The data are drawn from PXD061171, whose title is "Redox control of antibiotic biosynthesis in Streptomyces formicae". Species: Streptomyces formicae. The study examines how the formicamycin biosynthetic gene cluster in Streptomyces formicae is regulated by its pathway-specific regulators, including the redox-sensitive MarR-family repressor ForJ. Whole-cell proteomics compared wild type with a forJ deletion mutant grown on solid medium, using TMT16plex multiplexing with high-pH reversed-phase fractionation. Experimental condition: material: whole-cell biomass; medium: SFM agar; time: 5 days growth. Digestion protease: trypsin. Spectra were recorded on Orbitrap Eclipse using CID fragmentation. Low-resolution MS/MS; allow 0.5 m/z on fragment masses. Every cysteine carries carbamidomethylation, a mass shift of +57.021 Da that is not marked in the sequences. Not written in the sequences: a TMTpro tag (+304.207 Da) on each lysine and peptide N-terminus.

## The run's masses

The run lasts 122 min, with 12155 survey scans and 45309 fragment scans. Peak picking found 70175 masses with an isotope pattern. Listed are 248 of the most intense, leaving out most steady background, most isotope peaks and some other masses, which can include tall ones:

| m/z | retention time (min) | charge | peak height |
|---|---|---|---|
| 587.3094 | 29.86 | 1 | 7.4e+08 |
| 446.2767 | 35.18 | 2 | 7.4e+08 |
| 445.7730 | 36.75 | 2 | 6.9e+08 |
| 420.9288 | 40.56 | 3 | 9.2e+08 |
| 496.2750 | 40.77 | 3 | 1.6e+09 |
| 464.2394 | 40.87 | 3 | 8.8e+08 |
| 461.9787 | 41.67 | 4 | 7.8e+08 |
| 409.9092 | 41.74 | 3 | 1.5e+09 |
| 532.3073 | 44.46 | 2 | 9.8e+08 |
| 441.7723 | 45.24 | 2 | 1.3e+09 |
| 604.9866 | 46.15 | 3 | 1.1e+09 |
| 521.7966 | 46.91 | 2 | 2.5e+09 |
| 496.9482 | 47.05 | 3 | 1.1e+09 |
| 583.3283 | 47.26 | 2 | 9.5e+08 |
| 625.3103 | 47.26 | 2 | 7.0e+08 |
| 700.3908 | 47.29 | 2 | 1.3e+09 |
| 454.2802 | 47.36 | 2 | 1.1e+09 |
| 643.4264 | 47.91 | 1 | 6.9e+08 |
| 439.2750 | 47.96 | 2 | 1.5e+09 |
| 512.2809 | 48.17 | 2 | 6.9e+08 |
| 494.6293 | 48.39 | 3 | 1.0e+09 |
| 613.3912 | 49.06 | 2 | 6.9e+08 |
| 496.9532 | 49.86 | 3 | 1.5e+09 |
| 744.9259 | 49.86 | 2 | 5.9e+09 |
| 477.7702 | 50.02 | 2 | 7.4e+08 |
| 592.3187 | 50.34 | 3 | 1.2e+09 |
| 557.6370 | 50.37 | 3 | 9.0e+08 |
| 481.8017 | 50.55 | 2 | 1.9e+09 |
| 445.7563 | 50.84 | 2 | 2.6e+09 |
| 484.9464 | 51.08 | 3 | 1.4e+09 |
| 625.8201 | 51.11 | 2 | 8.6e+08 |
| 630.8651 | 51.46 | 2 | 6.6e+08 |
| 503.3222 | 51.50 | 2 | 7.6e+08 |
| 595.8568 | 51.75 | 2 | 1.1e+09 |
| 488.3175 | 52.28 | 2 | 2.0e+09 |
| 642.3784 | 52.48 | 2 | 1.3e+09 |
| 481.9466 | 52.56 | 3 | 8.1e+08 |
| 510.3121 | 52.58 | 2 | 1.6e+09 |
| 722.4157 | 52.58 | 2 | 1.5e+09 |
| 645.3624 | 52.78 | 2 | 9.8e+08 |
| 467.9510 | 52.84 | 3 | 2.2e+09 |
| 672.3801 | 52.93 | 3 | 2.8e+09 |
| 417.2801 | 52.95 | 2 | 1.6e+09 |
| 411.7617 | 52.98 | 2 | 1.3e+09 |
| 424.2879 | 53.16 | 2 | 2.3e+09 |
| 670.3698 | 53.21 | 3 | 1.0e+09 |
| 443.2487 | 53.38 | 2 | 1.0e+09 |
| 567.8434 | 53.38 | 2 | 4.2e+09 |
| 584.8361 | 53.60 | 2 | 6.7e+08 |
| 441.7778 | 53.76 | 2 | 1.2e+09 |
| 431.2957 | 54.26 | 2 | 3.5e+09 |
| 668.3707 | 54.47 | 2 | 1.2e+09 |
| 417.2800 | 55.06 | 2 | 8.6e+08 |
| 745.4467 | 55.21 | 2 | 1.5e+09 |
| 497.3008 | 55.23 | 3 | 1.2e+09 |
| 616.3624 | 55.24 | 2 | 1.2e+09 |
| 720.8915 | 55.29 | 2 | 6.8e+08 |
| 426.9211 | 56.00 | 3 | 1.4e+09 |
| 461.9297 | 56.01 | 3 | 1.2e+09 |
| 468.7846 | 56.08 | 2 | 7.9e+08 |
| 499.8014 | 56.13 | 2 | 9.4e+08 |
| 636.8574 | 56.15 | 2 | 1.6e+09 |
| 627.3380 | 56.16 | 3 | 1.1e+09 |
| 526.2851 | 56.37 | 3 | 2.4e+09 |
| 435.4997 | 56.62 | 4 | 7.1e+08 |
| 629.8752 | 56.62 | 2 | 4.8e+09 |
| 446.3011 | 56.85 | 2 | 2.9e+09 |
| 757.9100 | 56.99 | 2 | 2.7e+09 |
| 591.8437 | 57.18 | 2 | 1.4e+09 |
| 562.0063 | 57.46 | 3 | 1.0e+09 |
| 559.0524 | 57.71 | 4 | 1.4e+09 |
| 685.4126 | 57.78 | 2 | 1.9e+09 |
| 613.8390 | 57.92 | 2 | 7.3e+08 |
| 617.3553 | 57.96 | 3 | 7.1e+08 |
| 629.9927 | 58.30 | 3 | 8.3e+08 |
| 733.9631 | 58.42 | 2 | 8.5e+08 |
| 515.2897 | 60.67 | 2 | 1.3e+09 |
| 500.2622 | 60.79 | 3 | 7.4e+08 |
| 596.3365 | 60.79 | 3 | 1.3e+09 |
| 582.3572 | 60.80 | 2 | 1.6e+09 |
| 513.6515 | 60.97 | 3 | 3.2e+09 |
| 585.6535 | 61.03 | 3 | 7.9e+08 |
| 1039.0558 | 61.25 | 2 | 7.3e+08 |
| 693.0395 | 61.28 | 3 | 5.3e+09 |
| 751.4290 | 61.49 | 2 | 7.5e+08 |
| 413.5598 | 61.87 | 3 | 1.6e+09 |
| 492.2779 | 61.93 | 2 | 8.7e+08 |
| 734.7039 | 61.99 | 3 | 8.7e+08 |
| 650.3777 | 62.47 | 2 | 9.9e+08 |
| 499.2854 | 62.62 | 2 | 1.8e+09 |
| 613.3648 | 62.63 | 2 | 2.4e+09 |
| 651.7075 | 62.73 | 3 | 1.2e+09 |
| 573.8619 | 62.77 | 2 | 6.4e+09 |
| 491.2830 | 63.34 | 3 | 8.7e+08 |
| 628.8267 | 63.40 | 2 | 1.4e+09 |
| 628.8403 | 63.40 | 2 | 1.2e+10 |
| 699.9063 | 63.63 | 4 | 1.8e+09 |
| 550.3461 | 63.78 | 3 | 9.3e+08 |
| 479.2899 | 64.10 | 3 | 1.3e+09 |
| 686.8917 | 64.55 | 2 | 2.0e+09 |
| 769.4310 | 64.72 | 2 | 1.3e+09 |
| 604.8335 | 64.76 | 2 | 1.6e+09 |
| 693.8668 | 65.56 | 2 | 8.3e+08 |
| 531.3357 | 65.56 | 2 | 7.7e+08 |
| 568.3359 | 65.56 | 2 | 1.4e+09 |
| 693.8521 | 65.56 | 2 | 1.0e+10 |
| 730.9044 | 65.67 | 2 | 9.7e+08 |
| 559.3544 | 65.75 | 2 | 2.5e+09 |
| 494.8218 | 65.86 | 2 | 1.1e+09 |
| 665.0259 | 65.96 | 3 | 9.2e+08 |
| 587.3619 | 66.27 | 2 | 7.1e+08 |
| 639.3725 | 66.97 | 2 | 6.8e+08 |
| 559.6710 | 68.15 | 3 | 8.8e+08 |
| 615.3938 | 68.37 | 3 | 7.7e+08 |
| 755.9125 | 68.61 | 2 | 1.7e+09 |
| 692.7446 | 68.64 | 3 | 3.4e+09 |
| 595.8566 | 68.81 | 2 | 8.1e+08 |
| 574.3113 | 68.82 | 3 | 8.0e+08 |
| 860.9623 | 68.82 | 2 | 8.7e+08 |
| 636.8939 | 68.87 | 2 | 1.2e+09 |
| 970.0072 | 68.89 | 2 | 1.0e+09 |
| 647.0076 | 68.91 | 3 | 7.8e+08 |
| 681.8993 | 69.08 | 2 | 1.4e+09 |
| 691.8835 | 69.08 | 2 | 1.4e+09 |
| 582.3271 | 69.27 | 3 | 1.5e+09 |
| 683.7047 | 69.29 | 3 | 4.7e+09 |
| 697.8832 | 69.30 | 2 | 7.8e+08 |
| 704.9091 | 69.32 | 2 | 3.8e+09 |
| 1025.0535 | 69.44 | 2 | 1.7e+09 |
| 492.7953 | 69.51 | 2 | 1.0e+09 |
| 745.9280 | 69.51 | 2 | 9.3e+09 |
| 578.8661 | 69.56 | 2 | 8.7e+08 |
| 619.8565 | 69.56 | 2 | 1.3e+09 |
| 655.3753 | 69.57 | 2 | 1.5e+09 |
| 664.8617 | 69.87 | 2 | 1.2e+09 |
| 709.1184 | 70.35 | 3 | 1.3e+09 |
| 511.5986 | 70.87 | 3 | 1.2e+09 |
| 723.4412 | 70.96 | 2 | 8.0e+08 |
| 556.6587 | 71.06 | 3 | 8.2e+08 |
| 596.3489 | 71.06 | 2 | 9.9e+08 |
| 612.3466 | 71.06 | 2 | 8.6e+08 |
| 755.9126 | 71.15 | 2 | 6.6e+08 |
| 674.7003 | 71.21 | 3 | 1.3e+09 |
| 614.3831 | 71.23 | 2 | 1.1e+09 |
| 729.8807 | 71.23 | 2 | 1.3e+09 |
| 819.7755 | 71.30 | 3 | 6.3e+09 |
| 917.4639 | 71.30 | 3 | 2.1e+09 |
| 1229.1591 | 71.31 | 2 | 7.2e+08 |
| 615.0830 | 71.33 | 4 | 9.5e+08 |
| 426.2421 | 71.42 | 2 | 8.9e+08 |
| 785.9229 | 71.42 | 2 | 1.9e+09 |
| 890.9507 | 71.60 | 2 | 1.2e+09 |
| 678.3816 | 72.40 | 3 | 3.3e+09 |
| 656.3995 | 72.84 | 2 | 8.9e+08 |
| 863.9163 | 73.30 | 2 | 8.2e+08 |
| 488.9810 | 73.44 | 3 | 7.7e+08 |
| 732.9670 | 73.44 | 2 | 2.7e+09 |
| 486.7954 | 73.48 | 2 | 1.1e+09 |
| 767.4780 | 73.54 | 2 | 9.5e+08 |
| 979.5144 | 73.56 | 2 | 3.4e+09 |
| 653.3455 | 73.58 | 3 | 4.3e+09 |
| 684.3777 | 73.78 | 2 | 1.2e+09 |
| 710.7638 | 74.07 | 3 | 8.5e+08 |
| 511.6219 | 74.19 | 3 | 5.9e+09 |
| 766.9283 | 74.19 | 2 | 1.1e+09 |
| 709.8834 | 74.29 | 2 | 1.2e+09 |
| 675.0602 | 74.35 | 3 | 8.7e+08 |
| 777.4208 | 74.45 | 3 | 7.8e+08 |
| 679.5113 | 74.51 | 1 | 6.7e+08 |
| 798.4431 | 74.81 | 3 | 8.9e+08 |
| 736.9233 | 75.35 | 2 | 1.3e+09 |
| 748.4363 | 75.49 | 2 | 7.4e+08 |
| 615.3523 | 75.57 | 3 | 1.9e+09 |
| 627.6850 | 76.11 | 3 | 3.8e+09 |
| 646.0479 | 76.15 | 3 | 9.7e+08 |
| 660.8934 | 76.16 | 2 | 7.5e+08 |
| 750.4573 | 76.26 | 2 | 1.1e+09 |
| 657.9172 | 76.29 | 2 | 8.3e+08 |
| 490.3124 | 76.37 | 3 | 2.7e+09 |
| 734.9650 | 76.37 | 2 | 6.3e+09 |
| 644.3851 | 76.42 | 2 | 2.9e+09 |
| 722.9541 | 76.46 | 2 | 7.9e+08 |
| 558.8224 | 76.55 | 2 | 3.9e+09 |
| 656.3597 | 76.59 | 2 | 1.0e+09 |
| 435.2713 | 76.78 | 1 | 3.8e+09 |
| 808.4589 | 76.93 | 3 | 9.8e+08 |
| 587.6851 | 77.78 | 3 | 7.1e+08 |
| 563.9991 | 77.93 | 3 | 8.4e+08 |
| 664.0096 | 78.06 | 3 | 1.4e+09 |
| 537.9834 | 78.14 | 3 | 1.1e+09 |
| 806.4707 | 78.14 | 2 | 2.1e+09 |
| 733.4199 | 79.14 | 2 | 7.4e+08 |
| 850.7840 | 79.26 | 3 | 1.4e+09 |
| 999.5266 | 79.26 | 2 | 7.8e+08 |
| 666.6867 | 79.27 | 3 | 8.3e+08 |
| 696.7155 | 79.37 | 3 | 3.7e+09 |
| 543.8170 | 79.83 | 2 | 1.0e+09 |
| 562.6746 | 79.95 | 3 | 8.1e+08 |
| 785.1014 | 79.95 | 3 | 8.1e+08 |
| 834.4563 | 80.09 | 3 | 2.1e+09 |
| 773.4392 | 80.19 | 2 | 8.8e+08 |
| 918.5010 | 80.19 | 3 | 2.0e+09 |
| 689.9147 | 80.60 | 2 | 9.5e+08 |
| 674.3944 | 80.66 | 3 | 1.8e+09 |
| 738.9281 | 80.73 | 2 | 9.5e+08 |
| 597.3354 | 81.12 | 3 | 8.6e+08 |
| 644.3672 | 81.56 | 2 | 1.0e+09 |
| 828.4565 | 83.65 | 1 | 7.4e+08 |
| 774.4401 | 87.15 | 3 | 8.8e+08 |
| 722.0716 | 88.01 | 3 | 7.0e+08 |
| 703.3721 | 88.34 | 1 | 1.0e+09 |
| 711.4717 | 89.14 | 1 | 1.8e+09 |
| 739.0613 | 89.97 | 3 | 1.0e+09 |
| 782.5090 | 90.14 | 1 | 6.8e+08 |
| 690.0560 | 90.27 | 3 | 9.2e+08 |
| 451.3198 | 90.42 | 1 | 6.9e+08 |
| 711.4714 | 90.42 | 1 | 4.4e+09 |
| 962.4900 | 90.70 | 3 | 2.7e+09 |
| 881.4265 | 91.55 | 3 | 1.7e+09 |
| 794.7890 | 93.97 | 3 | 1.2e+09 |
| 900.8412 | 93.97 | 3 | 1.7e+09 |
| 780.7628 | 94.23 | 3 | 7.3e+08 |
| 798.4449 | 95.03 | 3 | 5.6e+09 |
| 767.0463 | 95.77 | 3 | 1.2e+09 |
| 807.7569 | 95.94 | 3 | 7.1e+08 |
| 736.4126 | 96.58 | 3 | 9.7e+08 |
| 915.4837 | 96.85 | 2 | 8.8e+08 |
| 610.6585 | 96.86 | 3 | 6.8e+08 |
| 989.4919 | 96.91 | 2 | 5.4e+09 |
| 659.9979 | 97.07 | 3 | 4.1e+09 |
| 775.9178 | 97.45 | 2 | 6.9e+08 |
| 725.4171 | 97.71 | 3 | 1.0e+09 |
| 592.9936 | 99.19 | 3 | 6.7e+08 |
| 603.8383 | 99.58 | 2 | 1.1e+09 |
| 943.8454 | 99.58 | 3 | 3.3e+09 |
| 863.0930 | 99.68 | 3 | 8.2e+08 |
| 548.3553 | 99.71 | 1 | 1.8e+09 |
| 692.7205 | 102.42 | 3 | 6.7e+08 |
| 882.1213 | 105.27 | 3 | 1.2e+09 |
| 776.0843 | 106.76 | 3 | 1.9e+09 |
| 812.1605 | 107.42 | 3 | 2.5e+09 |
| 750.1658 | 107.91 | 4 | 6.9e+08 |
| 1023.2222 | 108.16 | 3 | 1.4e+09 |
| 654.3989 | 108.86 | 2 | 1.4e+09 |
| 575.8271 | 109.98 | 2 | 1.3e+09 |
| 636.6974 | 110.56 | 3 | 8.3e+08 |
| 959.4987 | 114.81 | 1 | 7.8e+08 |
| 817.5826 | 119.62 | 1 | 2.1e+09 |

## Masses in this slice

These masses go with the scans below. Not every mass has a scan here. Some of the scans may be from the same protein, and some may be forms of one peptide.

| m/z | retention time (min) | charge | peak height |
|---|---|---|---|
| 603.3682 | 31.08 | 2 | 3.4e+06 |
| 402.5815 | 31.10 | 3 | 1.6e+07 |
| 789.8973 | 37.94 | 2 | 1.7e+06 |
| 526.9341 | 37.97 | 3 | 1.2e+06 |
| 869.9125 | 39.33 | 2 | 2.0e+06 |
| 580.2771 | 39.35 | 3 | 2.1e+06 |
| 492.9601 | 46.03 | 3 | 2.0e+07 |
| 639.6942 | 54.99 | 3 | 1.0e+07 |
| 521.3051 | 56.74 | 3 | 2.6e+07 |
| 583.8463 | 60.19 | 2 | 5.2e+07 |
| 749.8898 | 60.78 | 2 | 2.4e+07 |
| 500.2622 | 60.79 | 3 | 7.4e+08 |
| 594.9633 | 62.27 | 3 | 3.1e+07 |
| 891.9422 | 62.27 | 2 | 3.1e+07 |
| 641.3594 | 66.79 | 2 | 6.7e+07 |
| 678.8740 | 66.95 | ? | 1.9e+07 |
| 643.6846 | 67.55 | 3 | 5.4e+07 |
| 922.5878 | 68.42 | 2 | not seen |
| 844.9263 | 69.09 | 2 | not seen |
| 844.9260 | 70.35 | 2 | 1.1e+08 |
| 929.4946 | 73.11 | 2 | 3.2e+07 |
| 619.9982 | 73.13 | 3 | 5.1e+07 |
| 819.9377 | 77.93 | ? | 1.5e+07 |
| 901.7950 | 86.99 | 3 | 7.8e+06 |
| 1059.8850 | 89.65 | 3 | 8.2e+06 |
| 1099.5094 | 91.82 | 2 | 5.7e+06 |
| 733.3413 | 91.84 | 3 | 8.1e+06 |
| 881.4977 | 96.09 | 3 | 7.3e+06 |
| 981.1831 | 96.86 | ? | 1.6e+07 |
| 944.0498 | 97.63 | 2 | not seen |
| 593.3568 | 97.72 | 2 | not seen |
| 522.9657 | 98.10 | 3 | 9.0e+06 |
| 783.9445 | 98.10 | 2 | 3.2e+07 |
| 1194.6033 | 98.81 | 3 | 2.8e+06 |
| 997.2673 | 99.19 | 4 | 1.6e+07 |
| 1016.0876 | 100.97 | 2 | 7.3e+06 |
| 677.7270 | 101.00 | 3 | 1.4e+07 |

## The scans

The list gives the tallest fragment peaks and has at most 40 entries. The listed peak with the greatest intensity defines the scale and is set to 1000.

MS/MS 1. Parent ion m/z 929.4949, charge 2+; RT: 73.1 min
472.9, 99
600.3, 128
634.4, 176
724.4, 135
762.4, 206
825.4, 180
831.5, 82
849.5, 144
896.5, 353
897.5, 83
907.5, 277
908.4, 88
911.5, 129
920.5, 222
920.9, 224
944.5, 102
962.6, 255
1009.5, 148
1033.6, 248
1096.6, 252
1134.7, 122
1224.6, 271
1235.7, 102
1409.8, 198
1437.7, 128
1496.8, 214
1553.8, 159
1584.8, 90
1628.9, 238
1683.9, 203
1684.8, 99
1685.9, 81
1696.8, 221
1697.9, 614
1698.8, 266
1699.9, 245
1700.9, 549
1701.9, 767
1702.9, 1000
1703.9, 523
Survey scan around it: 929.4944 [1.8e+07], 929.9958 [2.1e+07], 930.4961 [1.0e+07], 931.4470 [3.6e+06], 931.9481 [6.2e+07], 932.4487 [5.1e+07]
Marked peaks:
724.4	y6
825.4	y7
896.5	y8
1009.5	y9
1096.6	y10
1224.6	y11
1409.8	y13
1496.8	y14
634.4	b4
762.4	b5
849.5	b6
962.6	b7
1033.6	b8
1134.7	b9
1235.7	b10
1437.7	b12
1584.8	b13
1683.9	b14
831.5	b6-H2O
944.5	b7-H2O
920.5	prec-H2O++
897.5	y8 M+1
1684.8	b14 M+1
Best candidate: GSGQQSIATTMAFVR, probability 99%

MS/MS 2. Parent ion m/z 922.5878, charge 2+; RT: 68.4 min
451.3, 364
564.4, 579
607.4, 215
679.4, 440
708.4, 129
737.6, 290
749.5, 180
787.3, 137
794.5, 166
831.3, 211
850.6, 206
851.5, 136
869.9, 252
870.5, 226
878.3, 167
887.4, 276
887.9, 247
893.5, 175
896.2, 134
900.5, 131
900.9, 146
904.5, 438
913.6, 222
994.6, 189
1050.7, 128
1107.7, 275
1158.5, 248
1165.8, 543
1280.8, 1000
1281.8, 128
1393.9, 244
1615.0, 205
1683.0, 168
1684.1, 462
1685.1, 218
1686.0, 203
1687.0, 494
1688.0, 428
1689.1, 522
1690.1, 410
Marked peaks:
451.3	y1
564.4	y2
679.4	y3
794.5	y4
893.5	y5
994.6	y6
1107.7	y7
737.6	b1
850.6	b2
1050.7	b4
1165.8	b5
1280.8	b6
1393.9	b7
913.6	prec-H2O++
851.5	b2 M+1
1281.8	b6 M+1
Best candidate: KLTVDDLK, probability 99%

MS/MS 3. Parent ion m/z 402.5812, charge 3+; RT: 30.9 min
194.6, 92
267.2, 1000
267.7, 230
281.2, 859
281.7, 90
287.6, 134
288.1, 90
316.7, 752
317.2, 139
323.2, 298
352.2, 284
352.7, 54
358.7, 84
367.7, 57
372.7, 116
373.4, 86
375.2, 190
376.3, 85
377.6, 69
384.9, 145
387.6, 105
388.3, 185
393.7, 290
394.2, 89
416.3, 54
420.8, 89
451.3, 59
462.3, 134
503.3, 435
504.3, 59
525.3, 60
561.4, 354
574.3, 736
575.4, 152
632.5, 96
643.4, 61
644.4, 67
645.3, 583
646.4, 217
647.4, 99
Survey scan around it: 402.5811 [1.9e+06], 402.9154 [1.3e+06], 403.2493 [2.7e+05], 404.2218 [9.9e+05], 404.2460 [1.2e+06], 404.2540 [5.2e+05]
Marked peaks:
375.2	y3
462.3	y4
561.4	y5
281.2	y5++
632.5	y6
316.7	y6++
574.3	b2
288.1	b2++
645.3	b3
372.7	b4++
416.3	b5++
575.4	b2 M+1
646.4	b3 M+1
Best candidate: RIAVSAER, probability 99%

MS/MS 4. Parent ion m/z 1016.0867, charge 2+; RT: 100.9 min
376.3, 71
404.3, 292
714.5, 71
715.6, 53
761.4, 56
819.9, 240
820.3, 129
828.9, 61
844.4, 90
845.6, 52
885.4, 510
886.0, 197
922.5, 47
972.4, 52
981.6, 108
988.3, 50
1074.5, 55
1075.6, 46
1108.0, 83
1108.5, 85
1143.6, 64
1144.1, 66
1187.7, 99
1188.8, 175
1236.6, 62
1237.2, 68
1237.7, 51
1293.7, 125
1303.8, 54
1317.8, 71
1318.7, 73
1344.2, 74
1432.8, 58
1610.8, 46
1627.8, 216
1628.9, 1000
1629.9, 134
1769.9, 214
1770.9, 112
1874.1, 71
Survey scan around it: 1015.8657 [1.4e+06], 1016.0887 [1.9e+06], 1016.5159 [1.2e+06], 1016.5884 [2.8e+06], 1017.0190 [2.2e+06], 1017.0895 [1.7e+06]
Marked peaks:
714.5	y6
1187.7	y11
1627.8	y15
404.3	b1
844.4	b5
1317.8	b10
1610.8	y15-NH3
376.3	a1
1318.7	b10 M+1
Best candidate: VPVEDGSLTDLTVLLR, probability 90%

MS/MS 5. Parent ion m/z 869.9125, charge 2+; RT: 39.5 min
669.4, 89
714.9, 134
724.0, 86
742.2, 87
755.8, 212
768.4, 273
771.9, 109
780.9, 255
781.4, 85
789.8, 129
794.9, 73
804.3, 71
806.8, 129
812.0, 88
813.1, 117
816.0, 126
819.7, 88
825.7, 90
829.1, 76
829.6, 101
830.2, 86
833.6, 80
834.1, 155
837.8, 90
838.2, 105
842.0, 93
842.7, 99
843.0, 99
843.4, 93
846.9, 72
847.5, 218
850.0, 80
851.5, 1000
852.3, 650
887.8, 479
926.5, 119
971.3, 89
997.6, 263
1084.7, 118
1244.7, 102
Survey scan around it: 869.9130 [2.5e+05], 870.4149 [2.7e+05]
Marked peaks:
742.2	y6
971.3	y9
669.4	b3
768.4	b4
926.5	b6
997.6	b7
1084.7	b8
1244.7	b9
Best candidate: HQVVSAASCTTNC, probability 99%

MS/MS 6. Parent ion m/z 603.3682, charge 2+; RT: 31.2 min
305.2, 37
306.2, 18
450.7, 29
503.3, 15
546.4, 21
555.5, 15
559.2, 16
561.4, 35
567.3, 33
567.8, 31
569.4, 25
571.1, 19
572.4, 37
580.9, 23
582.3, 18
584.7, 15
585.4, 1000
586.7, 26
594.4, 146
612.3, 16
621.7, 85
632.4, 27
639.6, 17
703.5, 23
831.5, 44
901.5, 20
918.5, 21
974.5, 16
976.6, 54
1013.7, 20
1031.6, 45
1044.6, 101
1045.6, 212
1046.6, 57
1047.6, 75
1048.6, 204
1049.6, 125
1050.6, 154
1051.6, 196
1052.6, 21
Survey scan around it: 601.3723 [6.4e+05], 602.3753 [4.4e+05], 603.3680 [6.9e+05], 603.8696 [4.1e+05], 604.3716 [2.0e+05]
Marked peaks:
561.4	y5
632.4	y6
831.5	b5
1031.6	b7
1013.7	b7-H2O
546.4	a2
594.4	prec-H2O++
Best candidate: RIAVSAER, probability 55% or LRAEGTVR, probability 35%
Different peptides fit this precursor.

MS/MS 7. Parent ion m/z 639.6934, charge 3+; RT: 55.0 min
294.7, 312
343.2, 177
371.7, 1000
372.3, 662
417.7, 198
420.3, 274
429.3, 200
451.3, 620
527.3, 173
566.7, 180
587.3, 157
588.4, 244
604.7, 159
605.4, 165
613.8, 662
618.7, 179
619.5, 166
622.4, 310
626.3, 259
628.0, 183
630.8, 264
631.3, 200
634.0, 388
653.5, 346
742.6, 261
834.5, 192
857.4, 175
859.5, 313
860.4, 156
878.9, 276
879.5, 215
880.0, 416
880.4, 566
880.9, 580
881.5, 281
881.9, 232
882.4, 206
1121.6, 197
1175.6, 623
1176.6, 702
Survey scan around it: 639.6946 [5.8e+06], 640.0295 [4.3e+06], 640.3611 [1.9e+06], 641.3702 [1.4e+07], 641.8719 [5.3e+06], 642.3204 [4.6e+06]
Marked peaks:
451.3	y1
588.4	y2
294.7	y2++
343.2	y3++
742.6	y4
371.7	y4++
857.4	y5
429.3	y5++
834.5	b5
417.7	b5++
1175.6	b8
634.0	prec-H2O+++
Best candidate: TNDQALIDGPHK, probability 99%

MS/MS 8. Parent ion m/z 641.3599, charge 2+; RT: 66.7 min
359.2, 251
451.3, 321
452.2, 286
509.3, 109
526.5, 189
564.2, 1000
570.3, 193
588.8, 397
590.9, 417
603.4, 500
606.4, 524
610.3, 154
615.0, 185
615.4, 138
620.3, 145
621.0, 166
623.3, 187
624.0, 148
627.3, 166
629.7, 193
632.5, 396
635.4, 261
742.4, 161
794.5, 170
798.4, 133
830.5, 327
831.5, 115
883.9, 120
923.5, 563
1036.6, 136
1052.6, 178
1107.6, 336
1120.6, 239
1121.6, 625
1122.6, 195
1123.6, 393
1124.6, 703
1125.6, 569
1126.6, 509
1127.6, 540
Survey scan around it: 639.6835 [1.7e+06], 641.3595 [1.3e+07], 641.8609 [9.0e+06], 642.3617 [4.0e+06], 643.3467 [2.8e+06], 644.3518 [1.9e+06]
Marked peaks:
359.2	y3
830.5	y8
452.2	b1
509.3	b2
794.5	b5
923.5	b6
1036.6	b7
1107.6	b8
570.3	y5-NH3
627.3	y6-NH3
620.3	b3-H2O
610.3	a3
632.5	prec-H2O++
831.5	y8 M+1
Best candidate: FGEGVELAR, probability 85%

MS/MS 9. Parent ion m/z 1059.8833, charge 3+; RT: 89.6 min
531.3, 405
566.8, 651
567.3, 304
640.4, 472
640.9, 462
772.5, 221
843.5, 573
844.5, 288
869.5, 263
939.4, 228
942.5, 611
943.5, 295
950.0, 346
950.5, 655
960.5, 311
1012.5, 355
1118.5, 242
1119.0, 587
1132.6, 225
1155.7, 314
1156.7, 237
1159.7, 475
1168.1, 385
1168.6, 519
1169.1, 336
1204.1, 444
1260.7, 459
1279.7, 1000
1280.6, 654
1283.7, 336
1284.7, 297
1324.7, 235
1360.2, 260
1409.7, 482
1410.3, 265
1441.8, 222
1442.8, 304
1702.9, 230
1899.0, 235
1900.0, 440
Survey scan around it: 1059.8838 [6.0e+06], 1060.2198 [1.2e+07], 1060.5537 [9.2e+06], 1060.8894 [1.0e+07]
Marked peaks:
531.3	y5
772.5	y7
843.5	y8
942.5	y9
1155.7	y11
1283.7	y13
1441.8	y15
1702.9	y17
1899.0	y19
950.0	y19++
1132.6	b9
566.8	b9++
1279.7	b10
640.4	b10++
1119.0	b20++
1168.6	b21++
1360.2	b25++
1409.7	b26++
844.5	y8 M+1
943.5	y9 M+1
1156.7	y11 M+1
1280.6	b10 M+1
1284.7	y13 M+1
Best candidate: GHFGASAEAFPVFNGTGANVVALQAVADR, probability 90%

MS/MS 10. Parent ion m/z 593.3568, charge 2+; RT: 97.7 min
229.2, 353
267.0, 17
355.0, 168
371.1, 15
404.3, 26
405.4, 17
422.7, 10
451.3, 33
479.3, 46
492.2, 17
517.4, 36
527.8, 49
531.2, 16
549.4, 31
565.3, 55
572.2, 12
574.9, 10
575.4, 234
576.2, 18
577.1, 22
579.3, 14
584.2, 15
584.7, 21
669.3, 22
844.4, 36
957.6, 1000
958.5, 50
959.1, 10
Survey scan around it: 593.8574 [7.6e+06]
Marked peaks:
229.2	y2
669.3	y6
404.3	b1
517.4	b2
844.4	b5
957.6	b6
958.5	b6 M+1
Best candidate: VLPDDLPL, probability 99%

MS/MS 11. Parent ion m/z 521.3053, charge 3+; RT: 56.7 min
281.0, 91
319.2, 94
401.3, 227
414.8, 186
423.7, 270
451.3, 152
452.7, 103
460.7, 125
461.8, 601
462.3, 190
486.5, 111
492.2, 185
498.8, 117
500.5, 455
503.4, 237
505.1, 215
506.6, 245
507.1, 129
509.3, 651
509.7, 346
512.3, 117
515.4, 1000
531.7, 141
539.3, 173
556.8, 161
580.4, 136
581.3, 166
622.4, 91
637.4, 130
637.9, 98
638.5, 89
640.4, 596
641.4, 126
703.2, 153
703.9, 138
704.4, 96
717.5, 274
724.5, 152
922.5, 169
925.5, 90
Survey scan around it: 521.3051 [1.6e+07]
Marked peaks:
401.3	y3
500.5	y4
637.4	y5
319.2	y5++
724.5	y6
922.5	y8
461.8	y8++
512.3	y9++
539.3	b2
640.4	b3
925.5	b6
531.7	b7++
581.3	b8++
637.9	b9++
622.4	b3-H2O
515.4	prec-H2O+++
641.4	b3 M+1
Best candidate: YATPTSHVLIR, probability 99%

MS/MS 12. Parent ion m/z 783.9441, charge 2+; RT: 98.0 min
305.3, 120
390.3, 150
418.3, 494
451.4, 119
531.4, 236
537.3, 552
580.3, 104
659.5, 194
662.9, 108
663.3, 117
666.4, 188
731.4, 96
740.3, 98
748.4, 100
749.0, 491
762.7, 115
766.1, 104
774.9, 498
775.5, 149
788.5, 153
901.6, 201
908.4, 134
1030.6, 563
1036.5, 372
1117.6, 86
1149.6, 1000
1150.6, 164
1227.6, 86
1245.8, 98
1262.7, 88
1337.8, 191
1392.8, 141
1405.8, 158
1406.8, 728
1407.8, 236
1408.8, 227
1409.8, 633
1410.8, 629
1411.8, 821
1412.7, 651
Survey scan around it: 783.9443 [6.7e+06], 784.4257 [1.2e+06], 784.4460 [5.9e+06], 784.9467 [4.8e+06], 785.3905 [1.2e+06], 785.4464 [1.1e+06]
Marked peaks:
537.3	y4
666.4	y5
908.4	y7
1036.5	y8
1149.6	y9
418.3	b1
531.4	b2
659.5	b3
788.5	b4
901.6	b5
1030.6	b6
1117.6	b7
1245.8	b8
1392.8	b9
1227.6	b8-H2O
390.3	a1
774.9	prec-H2O++
1150.6	y9 M+1
Best candidate: IIQELESQFR, probability 99%

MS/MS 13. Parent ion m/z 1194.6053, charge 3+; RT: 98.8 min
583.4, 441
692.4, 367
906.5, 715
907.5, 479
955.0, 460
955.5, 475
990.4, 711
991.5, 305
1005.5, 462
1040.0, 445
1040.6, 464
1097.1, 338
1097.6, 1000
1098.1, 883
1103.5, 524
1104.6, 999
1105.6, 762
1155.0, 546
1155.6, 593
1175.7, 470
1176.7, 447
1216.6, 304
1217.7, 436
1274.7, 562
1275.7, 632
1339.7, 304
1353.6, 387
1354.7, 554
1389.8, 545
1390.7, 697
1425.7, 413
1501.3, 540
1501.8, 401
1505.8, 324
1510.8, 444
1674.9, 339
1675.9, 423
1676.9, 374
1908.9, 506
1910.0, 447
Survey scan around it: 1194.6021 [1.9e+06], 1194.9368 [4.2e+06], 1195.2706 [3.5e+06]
Marked peaks:
583.4	y5
990.4	y8
1103.5	y9
1216.6	y10
1353.6	y11
955.0	y17++
1040.0	y19++
1097.1	y20++
1155.0	y21++
692.4	b5
1005.5	b8
1104.6	b9
1175.7	b10
1274.7	b11
1389.8	b12
1674.9	b15
1675.9	b30++
991.5	y8 M+1
1105.6	b9 M+1
Best candidate: SGDGAVDVVAVN(deam)DVAPTATLAHLLEYDSTYGR, probability 65%

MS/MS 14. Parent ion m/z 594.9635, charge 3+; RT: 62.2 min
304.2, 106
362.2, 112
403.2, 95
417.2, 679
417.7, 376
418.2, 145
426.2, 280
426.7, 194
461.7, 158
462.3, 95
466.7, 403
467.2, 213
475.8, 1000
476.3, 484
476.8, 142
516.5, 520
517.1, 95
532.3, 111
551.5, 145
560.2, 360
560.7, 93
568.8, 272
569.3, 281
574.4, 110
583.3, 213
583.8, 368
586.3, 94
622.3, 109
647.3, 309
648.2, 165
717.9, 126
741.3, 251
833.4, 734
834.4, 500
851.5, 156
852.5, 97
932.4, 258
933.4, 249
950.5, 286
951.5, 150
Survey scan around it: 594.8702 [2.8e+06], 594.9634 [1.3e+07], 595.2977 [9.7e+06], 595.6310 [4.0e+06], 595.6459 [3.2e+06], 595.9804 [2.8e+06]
Marked peaks:
403.2	y3
532.3	y4
647.3	y5
833.4	y6
417.2	y6++
932.4	y7
466.7	y7++
622.3	b3
851.5	b5
950.5	b6
475.8	b6++
568.8	b7++
648.2	y5 M+1
834.4	y6 M+1
852.5	b5 M+1
951.5	b6 M+1
Best candidate: LGM(ox)TQVWDENNR, probability 99%

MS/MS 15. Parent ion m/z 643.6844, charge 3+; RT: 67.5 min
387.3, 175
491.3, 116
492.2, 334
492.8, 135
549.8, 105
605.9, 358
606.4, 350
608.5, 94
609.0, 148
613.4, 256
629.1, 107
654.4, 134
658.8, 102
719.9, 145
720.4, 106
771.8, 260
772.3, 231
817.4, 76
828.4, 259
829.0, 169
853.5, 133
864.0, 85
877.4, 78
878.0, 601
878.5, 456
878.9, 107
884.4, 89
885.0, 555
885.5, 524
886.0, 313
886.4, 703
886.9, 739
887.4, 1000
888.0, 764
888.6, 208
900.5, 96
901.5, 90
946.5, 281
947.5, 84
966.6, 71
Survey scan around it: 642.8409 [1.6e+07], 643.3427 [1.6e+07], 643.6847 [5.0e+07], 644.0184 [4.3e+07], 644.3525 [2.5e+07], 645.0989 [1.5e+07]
Marked peaks:
387.3	y3
613.4	y5
492.2	y8++
719.9	y11++
491.3	b2
654.4	b3
817.4	b4
946.5	b5
658.8	b8++
771.8	b10++
828.4	b11++
878.0	b12++
966.6	y8-NH3
947.5	b5 M+1
Best candidate: GEYYELTRPELVR, probability 99%

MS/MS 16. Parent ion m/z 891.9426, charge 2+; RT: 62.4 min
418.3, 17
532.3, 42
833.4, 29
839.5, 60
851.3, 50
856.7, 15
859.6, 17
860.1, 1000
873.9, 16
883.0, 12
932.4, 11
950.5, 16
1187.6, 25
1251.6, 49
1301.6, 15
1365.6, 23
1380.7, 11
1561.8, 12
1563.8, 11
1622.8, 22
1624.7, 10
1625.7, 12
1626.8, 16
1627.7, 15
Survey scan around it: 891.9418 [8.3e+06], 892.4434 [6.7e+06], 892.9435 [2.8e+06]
Same neutral mass as scan 14, at another charge and at about the same time. Recurring here: scan 14's b5, b6 and y4.
Marked peaks:
532.3	y4
1365.6	y11
418.3	b1
851.3	b5
950.5	b6
1251.6	b8
1380.7	b9
Best candidate: LGM(ox)TQVWDENNR, probability 90%

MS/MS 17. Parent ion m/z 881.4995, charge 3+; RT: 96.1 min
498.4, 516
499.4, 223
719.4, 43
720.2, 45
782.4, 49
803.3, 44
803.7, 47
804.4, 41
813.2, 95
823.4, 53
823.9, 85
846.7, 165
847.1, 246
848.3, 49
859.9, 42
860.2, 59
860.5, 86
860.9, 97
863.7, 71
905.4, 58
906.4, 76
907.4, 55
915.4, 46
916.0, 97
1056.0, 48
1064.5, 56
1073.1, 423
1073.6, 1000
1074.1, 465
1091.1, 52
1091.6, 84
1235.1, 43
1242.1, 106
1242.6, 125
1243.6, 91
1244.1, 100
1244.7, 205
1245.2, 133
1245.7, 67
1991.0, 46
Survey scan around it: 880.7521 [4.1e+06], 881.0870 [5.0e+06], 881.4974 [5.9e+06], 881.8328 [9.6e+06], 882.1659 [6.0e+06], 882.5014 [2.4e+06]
Marked peaks:
498.4	y4
720.2	y14++
823.9	b14++
915.4	b16++
1073.1	b19++
1235.1	b22++
906.4	b16-H2O++
813.2	y7 or y16++
499.4	y4 M+1
Best candidate: SEAATRPSVNSGALLASLDPLLR, probability 40%

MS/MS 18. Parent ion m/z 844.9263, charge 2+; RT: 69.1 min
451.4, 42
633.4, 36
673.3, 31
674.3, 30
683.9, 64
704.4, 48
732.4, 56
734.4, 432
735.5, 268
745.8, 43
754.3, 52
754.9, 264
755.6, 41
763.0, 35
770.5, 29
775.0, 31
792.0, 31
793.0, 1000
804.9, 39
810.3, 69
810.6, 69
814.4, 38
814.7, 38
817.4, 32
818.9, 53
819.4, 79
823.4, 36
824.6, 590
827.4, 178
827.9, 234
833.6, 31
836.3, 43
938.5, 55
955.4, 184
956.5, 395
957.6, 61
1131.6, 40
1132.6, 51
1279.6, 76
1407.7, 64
Marked peaks:
955.4	y8
633.4	b3
734.4	b4
1131.6	b8
938.5	y8-NH3
814.4	b5-NH3
735.5	b4 M+1
Best candidate: LNTTPDGQFQTY, probability 65%

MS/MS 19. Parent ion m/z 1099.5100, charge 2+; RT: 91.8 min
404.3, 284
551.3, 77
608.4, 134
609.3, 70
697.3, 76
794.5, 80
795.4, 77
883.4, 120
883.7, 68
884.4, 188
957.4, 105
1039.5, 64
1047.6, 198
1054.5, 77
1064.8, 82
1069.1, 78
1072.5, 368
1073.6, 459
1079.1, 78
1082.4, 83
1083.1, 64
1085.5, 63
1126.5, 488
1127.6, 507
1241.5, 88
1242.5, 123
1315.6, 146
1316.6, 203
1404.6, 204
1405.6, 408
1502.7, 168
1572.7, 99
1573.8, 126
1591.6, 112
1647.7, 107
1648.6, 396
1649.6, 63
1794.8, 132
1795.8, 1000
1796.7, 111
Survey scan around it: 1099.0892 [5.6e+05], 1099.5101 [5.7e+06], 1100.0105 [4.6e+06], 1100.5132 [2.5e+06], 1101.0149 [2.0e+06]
Marked peaks:
697.3	y5
883.4	y6
1126.5	y8
1241.5	y9
1404.6	y10
1647.7	y12
1794.8	y13
404.3	b1
551.3	b2
608.4	b3
794.5	b4
957.4	b5
1072.5	b6
1315.6	b8
1054.5	b6-H2O
1572.7	b10 or y11-H2O
Best candidate: VFGWYDNEWAYCQR, probability 99%

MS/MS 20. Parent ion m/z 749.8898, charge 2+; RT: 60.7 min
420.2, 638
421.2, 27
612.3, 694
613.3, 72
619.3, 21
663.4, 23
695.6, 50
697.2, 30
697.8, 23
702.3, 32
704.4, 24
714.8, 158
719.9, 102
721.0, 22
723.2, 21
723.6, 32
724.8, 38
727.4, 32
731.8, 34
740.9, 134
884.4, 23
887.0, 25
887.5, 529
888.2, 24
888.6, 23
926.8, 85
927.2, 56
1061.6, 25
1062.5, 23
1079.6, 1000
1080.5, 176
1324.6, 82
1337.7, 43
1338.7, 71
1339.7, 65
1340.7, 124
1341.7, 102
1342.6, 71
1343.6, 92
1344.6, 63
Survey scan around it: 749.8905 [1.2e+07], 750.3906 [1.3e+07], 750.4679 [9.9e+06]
Marked peaks:
612.3	y5
727.4	y6
1079.6	y10
420.2	b1
887.5	b6
1324.6	b10
1061.6	y10-H2O
740.9	prec-H2O++
421.2	b1 M+1
613.3	y5 M+1
1080.5	y10 M+1
Best candidate: DPAALDWGGHR, probability 99%

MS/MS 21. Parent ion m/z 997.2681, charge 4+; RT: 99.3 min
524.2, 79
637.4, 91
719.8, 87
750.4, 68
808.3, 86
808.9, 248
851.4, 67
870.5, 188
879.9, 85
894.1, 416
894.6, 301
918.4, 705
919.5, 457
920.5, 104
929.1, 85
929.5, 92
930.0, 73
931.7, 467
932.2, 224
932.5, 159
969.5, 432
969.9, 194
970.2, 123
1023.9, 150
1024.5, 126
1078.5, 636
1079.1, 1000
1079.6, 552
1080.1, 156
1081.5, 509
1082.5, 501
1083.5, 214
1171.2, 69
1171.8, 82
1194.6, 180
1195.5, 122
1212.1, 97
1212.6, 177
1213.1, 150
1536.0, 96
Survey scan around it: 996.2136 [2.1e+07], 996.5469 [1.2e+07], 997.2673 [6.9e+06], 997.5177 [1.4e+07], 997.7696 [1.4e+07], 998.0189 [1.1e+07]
Marked peaks:
918.4	y8
1081.5	y9
1194.6	y10
879.9	b15++
929.5	b16++
1079.1	b19++
1212.6	b22++
919.5	y8 M+1
1195.5	y10 M+1
Best candidate: ASDAAVDRPADIAAEVEGLPAVGAGALLYPDTFPDAR, probability 60%

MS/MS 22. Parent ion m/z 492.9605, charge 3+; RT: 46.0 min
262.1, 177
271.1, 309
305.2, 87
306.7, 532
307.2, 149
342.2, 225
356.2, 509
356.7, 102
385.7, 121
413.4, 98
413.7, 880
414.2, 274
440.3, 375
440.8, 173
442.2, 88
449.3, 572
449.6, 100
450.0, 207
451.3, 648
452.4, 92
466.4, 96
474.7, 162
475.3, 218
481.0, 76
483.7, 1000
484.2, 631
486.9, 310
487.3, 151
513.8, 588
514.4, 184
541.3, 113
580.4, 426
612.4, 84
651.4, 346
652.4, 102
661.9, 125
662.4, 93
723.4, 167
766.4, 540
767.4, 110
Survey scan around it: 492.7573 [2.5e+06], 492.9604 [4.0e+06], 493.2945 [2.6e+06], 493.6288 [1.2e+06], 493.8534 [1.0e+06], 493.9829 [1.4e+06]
Marked peaks:
451.3	y1
580.4	y2
651.4	y3
766.4	y4
541.3	b2
271.1	b2++
612.4	b3
306.7	b3++
356.2	b4++
413.7	b5++
449.3	b6++
513.8	b7++
486.9	prec-H2O+++
452.4	y1 M+1
652.4	y3 M+1
767.4	y4 M+1
Best candidate: VHAVDAEK, probability 99%

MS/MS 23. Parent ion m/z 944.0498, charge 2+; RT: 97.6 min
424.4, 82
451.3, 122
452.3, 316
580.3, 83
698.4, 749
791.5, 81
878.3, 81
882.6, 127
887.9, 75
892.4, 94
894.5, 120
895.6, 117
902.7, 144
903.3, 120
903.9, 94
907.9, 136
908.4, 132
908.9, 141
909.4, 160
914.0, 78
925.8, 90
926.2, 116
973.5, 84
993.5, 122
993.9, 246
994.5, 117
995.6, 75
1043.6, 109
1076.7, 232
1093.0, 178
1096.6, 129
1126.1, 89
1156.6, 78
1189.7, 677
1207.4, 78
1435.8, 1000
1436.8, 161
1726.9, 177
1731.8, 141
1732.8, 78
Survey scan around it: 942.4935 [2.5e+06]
Marked peaks:
698.4	y6
882.6	y8
1096.6	y10
1435.8	y13
452.3	b1
791.5	b4
892.4	b5
1076.7	b7
1189.7	b8
424.4	a1
1436.8	y13 M+1
Best candidate: FPELTLAIPPSELR, probability 90%

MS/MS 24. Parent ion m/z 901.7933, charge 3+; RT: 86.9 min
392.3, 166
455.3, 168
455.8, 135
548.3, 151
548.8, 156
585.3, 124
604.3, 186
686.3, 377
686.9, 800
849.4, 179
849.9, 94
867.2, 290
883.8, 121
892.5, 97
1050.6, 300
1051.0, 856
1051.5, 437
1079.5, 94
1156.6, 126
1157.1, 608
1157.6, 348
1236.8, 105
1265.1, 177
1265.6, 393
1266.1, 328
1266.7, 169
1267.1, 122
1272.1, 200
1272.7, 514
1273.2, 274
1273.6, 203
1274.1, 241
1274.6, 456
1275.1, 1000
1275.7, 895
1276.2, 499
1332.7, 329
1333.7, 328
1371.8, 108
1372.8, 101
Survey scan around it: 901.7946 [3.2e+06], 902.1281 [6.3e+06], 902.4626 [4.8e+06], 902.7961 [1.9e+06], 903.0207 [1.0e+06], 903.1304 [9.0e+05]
Marked peaks:
585.3	y5
455.3	y8++
548.3	y10++
1371.8	y12
686.9	y12++
1050.6	y19++
392.3	b1
604.3	b3
1332.7	b10
1265.6	b21++
892.5	y8-NH3
1333.7	b10 M+1
1372.8	y12 M+1
Best candidate: SPDGGWSLIDFEGEPARPLAER, probability 60% or TPDGGWSVIDFEGEPARPLAER, probability 30%
Different peptides fit this precursor.

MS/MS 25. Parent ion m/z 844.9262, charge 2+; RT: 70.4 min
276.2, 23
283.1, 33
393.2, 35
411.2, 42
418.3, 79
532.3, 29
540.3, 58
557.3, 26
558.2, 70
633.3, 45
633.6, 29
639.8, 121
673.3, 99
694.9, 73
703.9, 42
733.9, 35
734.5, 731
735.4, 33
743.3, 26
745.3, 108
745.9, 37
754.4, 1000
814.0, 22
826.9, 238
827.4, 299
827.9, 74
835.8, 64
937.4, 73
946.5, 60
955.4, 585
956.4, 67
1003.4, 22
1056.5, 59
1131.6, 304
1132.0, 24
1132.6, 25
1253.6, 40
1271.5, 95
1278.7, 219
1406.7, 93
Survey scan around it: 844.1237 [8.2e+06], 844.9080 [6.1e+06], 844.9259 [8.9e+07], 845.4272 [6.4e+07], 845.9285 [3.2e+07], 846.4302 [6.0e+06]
Marked peaks:
283.1	y2
411.2	y3
558.2	y4
743.3	y6
955.4	y8
1056.5	y9
1271.5	y11
418.3	b1
532.3	b2
633.3	b3
734.5	b4
946.5	b6
1003.4	b7
1131.6	b8
1278.7	b9
1406.7	b10
393.2	y3-H2O
540.3	y4-H2O
937.4	y8-H2O
1253.6	y11-H2O
835.8	prec-H2O++
735.4	b4 M+1
956.4	y8 M+1
Best candidate: LNTTPDGQFQTY, probability 99%

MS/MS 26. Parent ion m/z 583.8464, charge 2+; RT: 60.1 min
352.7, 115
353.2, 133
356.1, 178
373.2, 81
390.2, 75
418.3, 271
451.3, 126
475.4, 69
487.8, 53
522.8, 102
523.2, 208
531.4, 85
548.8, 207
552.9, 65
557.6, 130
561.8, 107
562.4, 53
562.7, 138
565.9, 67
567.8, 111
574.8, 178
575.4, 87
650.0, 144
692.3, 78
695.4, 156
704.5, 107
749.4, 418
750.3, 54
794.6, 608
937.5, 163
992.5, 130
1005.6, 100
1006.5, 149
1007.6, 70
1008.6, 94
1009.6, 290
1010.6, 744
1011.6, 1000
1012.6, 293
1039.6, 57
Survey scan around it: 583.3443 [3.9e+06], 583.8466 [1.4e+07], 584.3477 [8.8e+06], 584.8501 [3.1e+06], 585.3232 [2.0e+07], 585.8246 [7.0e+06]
Marked peaks:
373.2	y3
692.3	y6
749.4	y7
418.3	b1
475.4	b2
695.4	b4
794.6	b5
992.5	b7
356.1	y3-NH3
390.2	a1
574.8	prec-H2O++
750.3	y7 M+1
Best candidate: LGGYVPTR, probability 99%

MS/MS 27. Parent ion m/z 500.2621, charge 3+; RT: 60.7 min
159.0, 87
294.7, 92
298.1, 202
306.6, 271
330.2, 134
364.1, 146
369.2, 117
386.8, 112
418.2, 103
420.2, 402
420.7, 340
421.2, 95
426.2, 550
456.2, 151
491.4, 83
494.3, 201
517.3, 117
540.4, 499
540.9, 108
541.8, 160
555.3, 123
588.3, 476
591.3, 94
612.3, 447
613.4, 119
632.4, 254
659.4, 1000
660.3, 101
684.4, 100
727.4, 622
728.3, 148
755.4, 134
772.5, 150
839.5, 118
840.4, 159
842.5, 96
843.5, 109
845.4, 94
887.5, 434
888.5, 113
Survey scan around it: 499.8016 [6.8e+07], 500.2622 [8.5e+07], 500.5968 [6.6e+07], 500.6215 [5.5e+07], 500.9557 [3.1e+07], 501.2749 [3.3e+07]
Same neutral mass as scan 20, at another charge and at about the same time. Shared peaks include scan 20's b1, b6, y5 and y6.
Marked peaks:
369.2	y3
426.2	y4
612.3	y5
306.6	y5++
727.4	y6
364.1	y6++
840.4	y7
420.7	y7++
456.2	y8++
540.4	y10++
420.2	b1
517.3	b2
588.3	b3
659.4	b4
772.5	b5
386.8	b5++
887.5	b6
494.3	prec-H2O+++
159.0	imm(W)
613.4	y5 M+1
660.3	b4 M+1
728.3	y6 M+1
888.5	b6 M+1
Best candidate: DPAALDWGGHR, probability 99%

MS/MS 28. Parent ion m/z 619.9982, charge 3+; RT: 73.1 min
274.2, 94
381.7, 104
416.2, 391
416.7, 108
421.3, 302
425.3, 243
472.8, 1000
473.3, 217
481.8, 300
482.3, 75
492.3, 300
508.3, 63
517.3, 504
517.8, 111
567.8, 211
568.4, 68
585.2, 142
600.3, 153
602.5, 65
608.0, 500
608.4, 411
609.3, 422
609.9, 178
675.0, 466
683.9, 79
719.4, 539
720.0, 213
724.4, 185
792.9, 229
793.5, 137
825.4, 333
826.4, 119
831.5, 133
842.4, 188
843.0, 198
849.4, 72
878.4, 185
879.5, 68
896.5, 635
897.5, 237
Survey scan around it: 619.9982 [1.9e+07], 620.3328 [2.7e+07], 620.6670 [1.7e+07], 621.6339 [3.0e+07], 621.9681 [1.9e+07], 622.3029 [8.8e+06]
Same neutral mass as scan 1, in a different charge state and at about the same time. Recurring here: that scan's b6, y6, y7 and y8.
Marked peaks:
274.2	y2
421.3	y3
492.3	y4
724.4	y6
825.4	y7
896.5	y8
849.4	b6
425.3	b6++
481.8	b7++
517.3	b8++
567.8	b9++
683.9	b11++
719.4	b12++
792.9	b13++
842.4	b14++
878.4	y8-H2O
831.5	b6-H2O
472.8	b7-H2O++
508.3	b8-H2O++
609.3	b10-H2O++
675.0	b11-H2O++
826.4	y7 M+1
879.5	y8-H2O M+1
897.5	y8 M+1
Best candidate: GSGQQSIATTMAFVR, probability 99%

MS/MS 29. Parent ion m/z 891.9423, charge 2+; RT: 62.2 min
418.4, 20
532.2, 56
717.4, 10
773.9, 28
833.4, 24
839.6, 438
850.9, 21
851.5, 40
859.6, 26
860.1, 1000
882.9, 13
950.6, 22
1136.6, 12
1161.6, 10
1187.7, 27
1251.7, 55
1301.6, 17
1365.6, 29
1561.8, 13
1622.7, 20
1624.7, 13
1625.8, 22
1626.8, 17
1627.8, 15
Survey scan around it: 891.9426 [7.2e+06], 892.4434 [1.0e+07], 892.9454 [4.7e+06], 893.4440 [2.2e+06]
The same precursor as scan 16 and at about the same time. Shared peaks include that scan's b1, b5, b6, b8, y4 and y11.
Marked peaks:
532.2	y4
1161.6	y9
1365.6	y11
418.4	b1
851.5	b5
950.6	b6
1136.6	b7
1251.7	b8
Best candidate: LGM(ox)TQVWDENNR, probability 90%

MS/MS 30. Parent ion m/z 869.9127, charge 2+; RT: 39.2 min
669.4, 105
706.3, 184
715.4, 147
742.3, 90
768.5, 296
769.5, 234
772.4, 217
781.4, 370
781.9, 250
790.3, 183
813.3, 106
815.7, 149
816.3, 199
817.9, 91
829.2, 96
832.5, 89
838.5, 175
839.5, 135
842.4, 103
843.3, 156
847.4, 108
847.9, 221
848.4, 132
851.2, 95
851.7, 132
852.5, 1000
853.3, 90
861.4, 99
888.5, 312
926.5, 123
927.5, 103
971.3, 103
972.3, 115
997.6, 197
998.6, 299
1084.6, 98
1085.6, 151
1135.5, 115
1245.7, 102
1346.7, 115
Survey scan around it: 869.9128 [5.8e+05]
Same precursor as scan 5 and at about the same time. The peaks in common include that scan's b3, b4, b6, b7, b8, y6 and y9.
Marked peaks:
742.3	y6
813.3	y7
971.3	y9
669.4	b3
768.5	b4
926.5	b6
997.6	b7
1084.6	b8
781.4	b12++
838.5	b5-NH3
Best candidate: HQVVSAASCTTNC, probability 99%

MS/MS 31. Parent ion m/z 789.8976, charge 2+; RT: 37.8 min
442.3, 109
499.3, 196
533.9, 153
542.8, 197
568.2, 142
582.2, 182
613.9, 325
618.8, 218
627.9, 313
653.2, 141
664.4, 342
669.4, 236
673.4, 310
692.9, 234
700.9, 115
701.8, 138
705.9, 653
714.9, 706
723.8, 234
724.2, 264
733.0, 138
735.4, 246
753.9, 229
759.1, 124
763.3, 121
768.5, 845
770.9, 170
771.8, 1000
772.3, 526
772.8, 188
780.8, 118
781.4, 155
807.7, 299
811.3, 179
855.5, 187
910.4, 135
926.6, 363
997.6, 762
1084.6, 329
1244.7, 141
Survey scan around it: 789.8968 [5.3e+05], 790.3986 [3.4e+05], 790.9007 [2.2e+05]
Against scan 5, this peptide measures about 160.03 Da lighter. Recurring here: that scan's b3, b4, b6, b7, b8 and b9. Moved by the same mass: scan 5's y6 to 582.2 (y5 here), y9 to 811.3 (y8 here).
Marked peaks:
582.2	y5
653.2	y6
811.3	y8
910.4	y9
442.3	b1
669.4	b3
768.5	b4
855.5	b5
926.6	b6
997.6	b7
499.3	b7++
1084.6	b8
542.8	b8++
1244.7	b9
673.4	b10++
724.2	y7 or b11++
780.8	prec-H2O++
Best candidate: HQVVSAASCTTN, probability 99%

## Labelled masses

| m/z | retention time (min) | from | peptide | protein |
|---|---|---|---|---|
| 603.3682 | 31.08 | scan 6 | RIAVSAER (uncertain) | NAD-dependent glyceraldehyde-3-phosphate dehydrogenase (A0A291QL37), if the peptide is right |
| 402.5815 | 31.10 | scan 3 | RIAVSAER | NAD-dependent glyceraldehyde-3-phosphate dehydrogenase (A0A291QL37) |
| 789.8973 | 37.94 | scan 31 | HQVVSAASCTTN | NAD-dependent glyceraldehyde-3-phosphate dehydrogenase (A0A291QL37) |
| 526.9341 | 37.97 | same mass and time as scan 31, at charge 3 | HQVVSAASCTTN | NAD-dependent glyceraldehyde-3-phosphate dehydrogenase (A0A291QL37) |
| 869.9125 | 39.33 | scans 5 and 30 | HQVVSAASCTTNC | NAD-dependent glyceraldehyde-3-phosphate dehydrogenase (A0A291QL37) |
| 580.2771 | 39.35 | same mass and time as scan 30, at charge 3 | HQVVSAASCTTNC | NAD-dependent glyceraldehyde-3-phosphate dehydrogenase (A0A291QL37) |
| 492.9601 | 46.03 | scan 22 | VHAVDAEK | rplC |
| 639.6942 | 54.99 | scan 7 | TNDQALIDGPHK | NAD-dependent glyceraldehyde-3-phosphate dehydrogenase (A0A291QL37) |
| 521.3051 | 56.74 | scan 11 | YATPTSHVLIR | Putative cytochrome P450 hydroxylase (A0A291QAY8) |
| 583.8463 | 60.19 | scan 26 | LGGYVPTR | Pyruvate dehydrogenase E1 component (A0A291Q7I9) |
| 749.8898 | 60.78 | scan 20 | DPAALDWGGHR | NAD-dependent glyceraldehyde-3-phosphate dehydrogenase (A0A291QL37) |
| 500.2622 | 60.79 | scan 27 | DPAALDWGGHR | NAD-dependent glyceraldehyde-3-phosphate dehydrogenase (A0A291QL37) |
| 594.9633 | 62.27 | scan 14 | LGM(ox)TQVWDENNR | rplC |
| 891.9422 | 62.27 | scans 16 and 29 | LGM(ox)TQVWDENNR | rplC |
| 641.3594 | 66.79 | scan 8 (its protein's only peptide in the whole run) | FGEGVELAR | MOSC domain-containing protein (A0A291QA53) (rests on one peptide) |
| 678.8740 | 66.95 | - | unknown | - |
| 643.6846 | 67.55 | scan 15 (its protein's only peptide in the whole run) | GEYYELTRPELVR | L-2-hydroxyglutarate oxidase (A0A291QBP2) (rests on one peptide) |
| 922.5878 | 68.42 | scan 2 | KLTVDDLK | Pyruvate dehydrogenase E1 component (A0A291Q7I9) |
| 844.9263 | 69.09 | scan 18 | LNTTPDGQFQTY (uncertain) | Pyruvate dehydrogenase E1 component (A0A291Q7I9), if the peptide is right |
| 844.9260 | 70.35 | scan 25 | LNTTPDGQFQTY | Pyruvate dehydrogenase E1 component (A0A291Q7I9) |
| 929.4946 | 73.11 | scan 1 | GSGQQSIATTMAFVR | Pyruvate dehydrogenase E1 component (A0A291Q7I9) |
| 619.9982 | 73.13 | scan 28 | GSGQQSIATTMAFVR | Pyruvate dehydrogenase E1 component (A0A291Q7I9) |
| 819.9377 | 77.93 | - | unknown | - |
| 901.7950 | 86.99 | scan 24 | SPDGGWSLIDFEGEPARPLAER (uncertain) | Maltokinase (A0A291QGM6), if the peptide is right |
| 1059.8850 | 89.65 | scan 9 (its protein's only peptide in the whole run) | GHFGASAEAFPVFNGTGANVVALQAVADR | Low-specificity L-threonine aldolase (A0A291Q2E9) (rests on one peptide) |
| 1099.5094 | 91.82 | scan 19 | VFGWYDNEWAYCQR | NAD-dependent glyceraldehyde-3-phosphate dehydrogenase (A0A291QL37) |
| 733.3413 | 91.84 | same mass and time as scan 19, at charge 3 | VFGWYDNEWAYCQR | NAD-dependent glyceraldehyde-3-phosphate dehydrogenase (A0A291QL37) |
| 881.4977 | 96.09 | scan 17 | SEAATRPSVNSGALLASLDPLLR (only a guess) | Maltokinase (A0A291QGM6), if the peptide is right |
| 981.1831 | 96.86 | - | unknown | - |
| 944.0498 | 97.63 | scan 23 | FPELTLAIPPSELR | Putative cytochrome P450 hydroxylase (A0A291QAY8) |
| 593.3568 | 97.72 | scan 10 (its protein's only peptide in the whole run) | VLPDDLPL | vapC (rests on one peptide) |
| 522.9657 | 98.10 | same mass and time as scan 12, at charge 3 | IIQELESQFR | Pyruvate dehydrogenase E1 component (A0A291Q7I9) |
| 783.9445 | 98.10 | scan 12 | IIQELESQFR | Pyruvate dehydrogenase E1 component (A0A291Q7I9) |
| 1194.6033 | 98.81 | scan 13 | SGDGAVDVVAVN(deam)DVAPTATLAHLLEYDSTYGR (uncertain) | NAD-dependent glyceraldehyde-3-phosphate dehydrogenase (A0A291QL37), if the peptide is right |
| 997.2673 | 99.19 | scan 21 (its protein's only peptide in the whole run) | ASDAAVDRPADIAAEVEGLPAVGAGALLYPDTFPDAR (uncertain) | TsaB protein, required for threonylcarbamoyladenosine (T(6)A) formation in tRNA (A0A291QEC8), if the peptide is right (rests on one peptide) |
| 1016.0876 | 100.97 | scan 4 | VPVEDGSLTDLTVLLR | NAD-dependent glyceraldehyde-3-phosphate dehydrogenase (A0A291QL37) |
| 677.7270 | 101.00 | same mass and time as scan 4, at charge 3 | VPVEDGSLTDLTVLLR | NAD-dependent glyceraldehyde-3-phosphate dehydrogenase (A0A291QL37) |

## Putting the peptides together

- Scans 1, 2, 12, 25, 26 and 28: 5 peptides of Pyruvate dehydrogenase E1 component (KY5_2447, A0A291Q7I9). These scans cover residues 289-298, 329-340, 426-433, 475-482 and 503-517 of its 910 residues. Scan 18 may belong here too.
- Scans 3, 4, 5, 7, 19, 20, 27, 30 and 31: 7 peptides of NAD-dependent glyceraldehyde-3-phosphate dehydrogenase (KY5_7208, A0A291QL37). These scans cover residues 74-92, 147-159, 185-196, 237-252 and 311-324 of its 336 residues. Scans 6 and 13 may belong here too.
- Scans 11 and 23: 2 peptides of Putative cytochrome P450 hydroxylase (KY5_3596, A0A291QAY8). These scans cover residues 279-289 and 370-383 of its 405 residues.
- Scans 14, 16, 22 and 29: 2 peptides of Large ribosomal subunit protein uL3 (rplC, A0A291QEC9). These scans cover residues 13-24 and 181-188 of its 214 residues.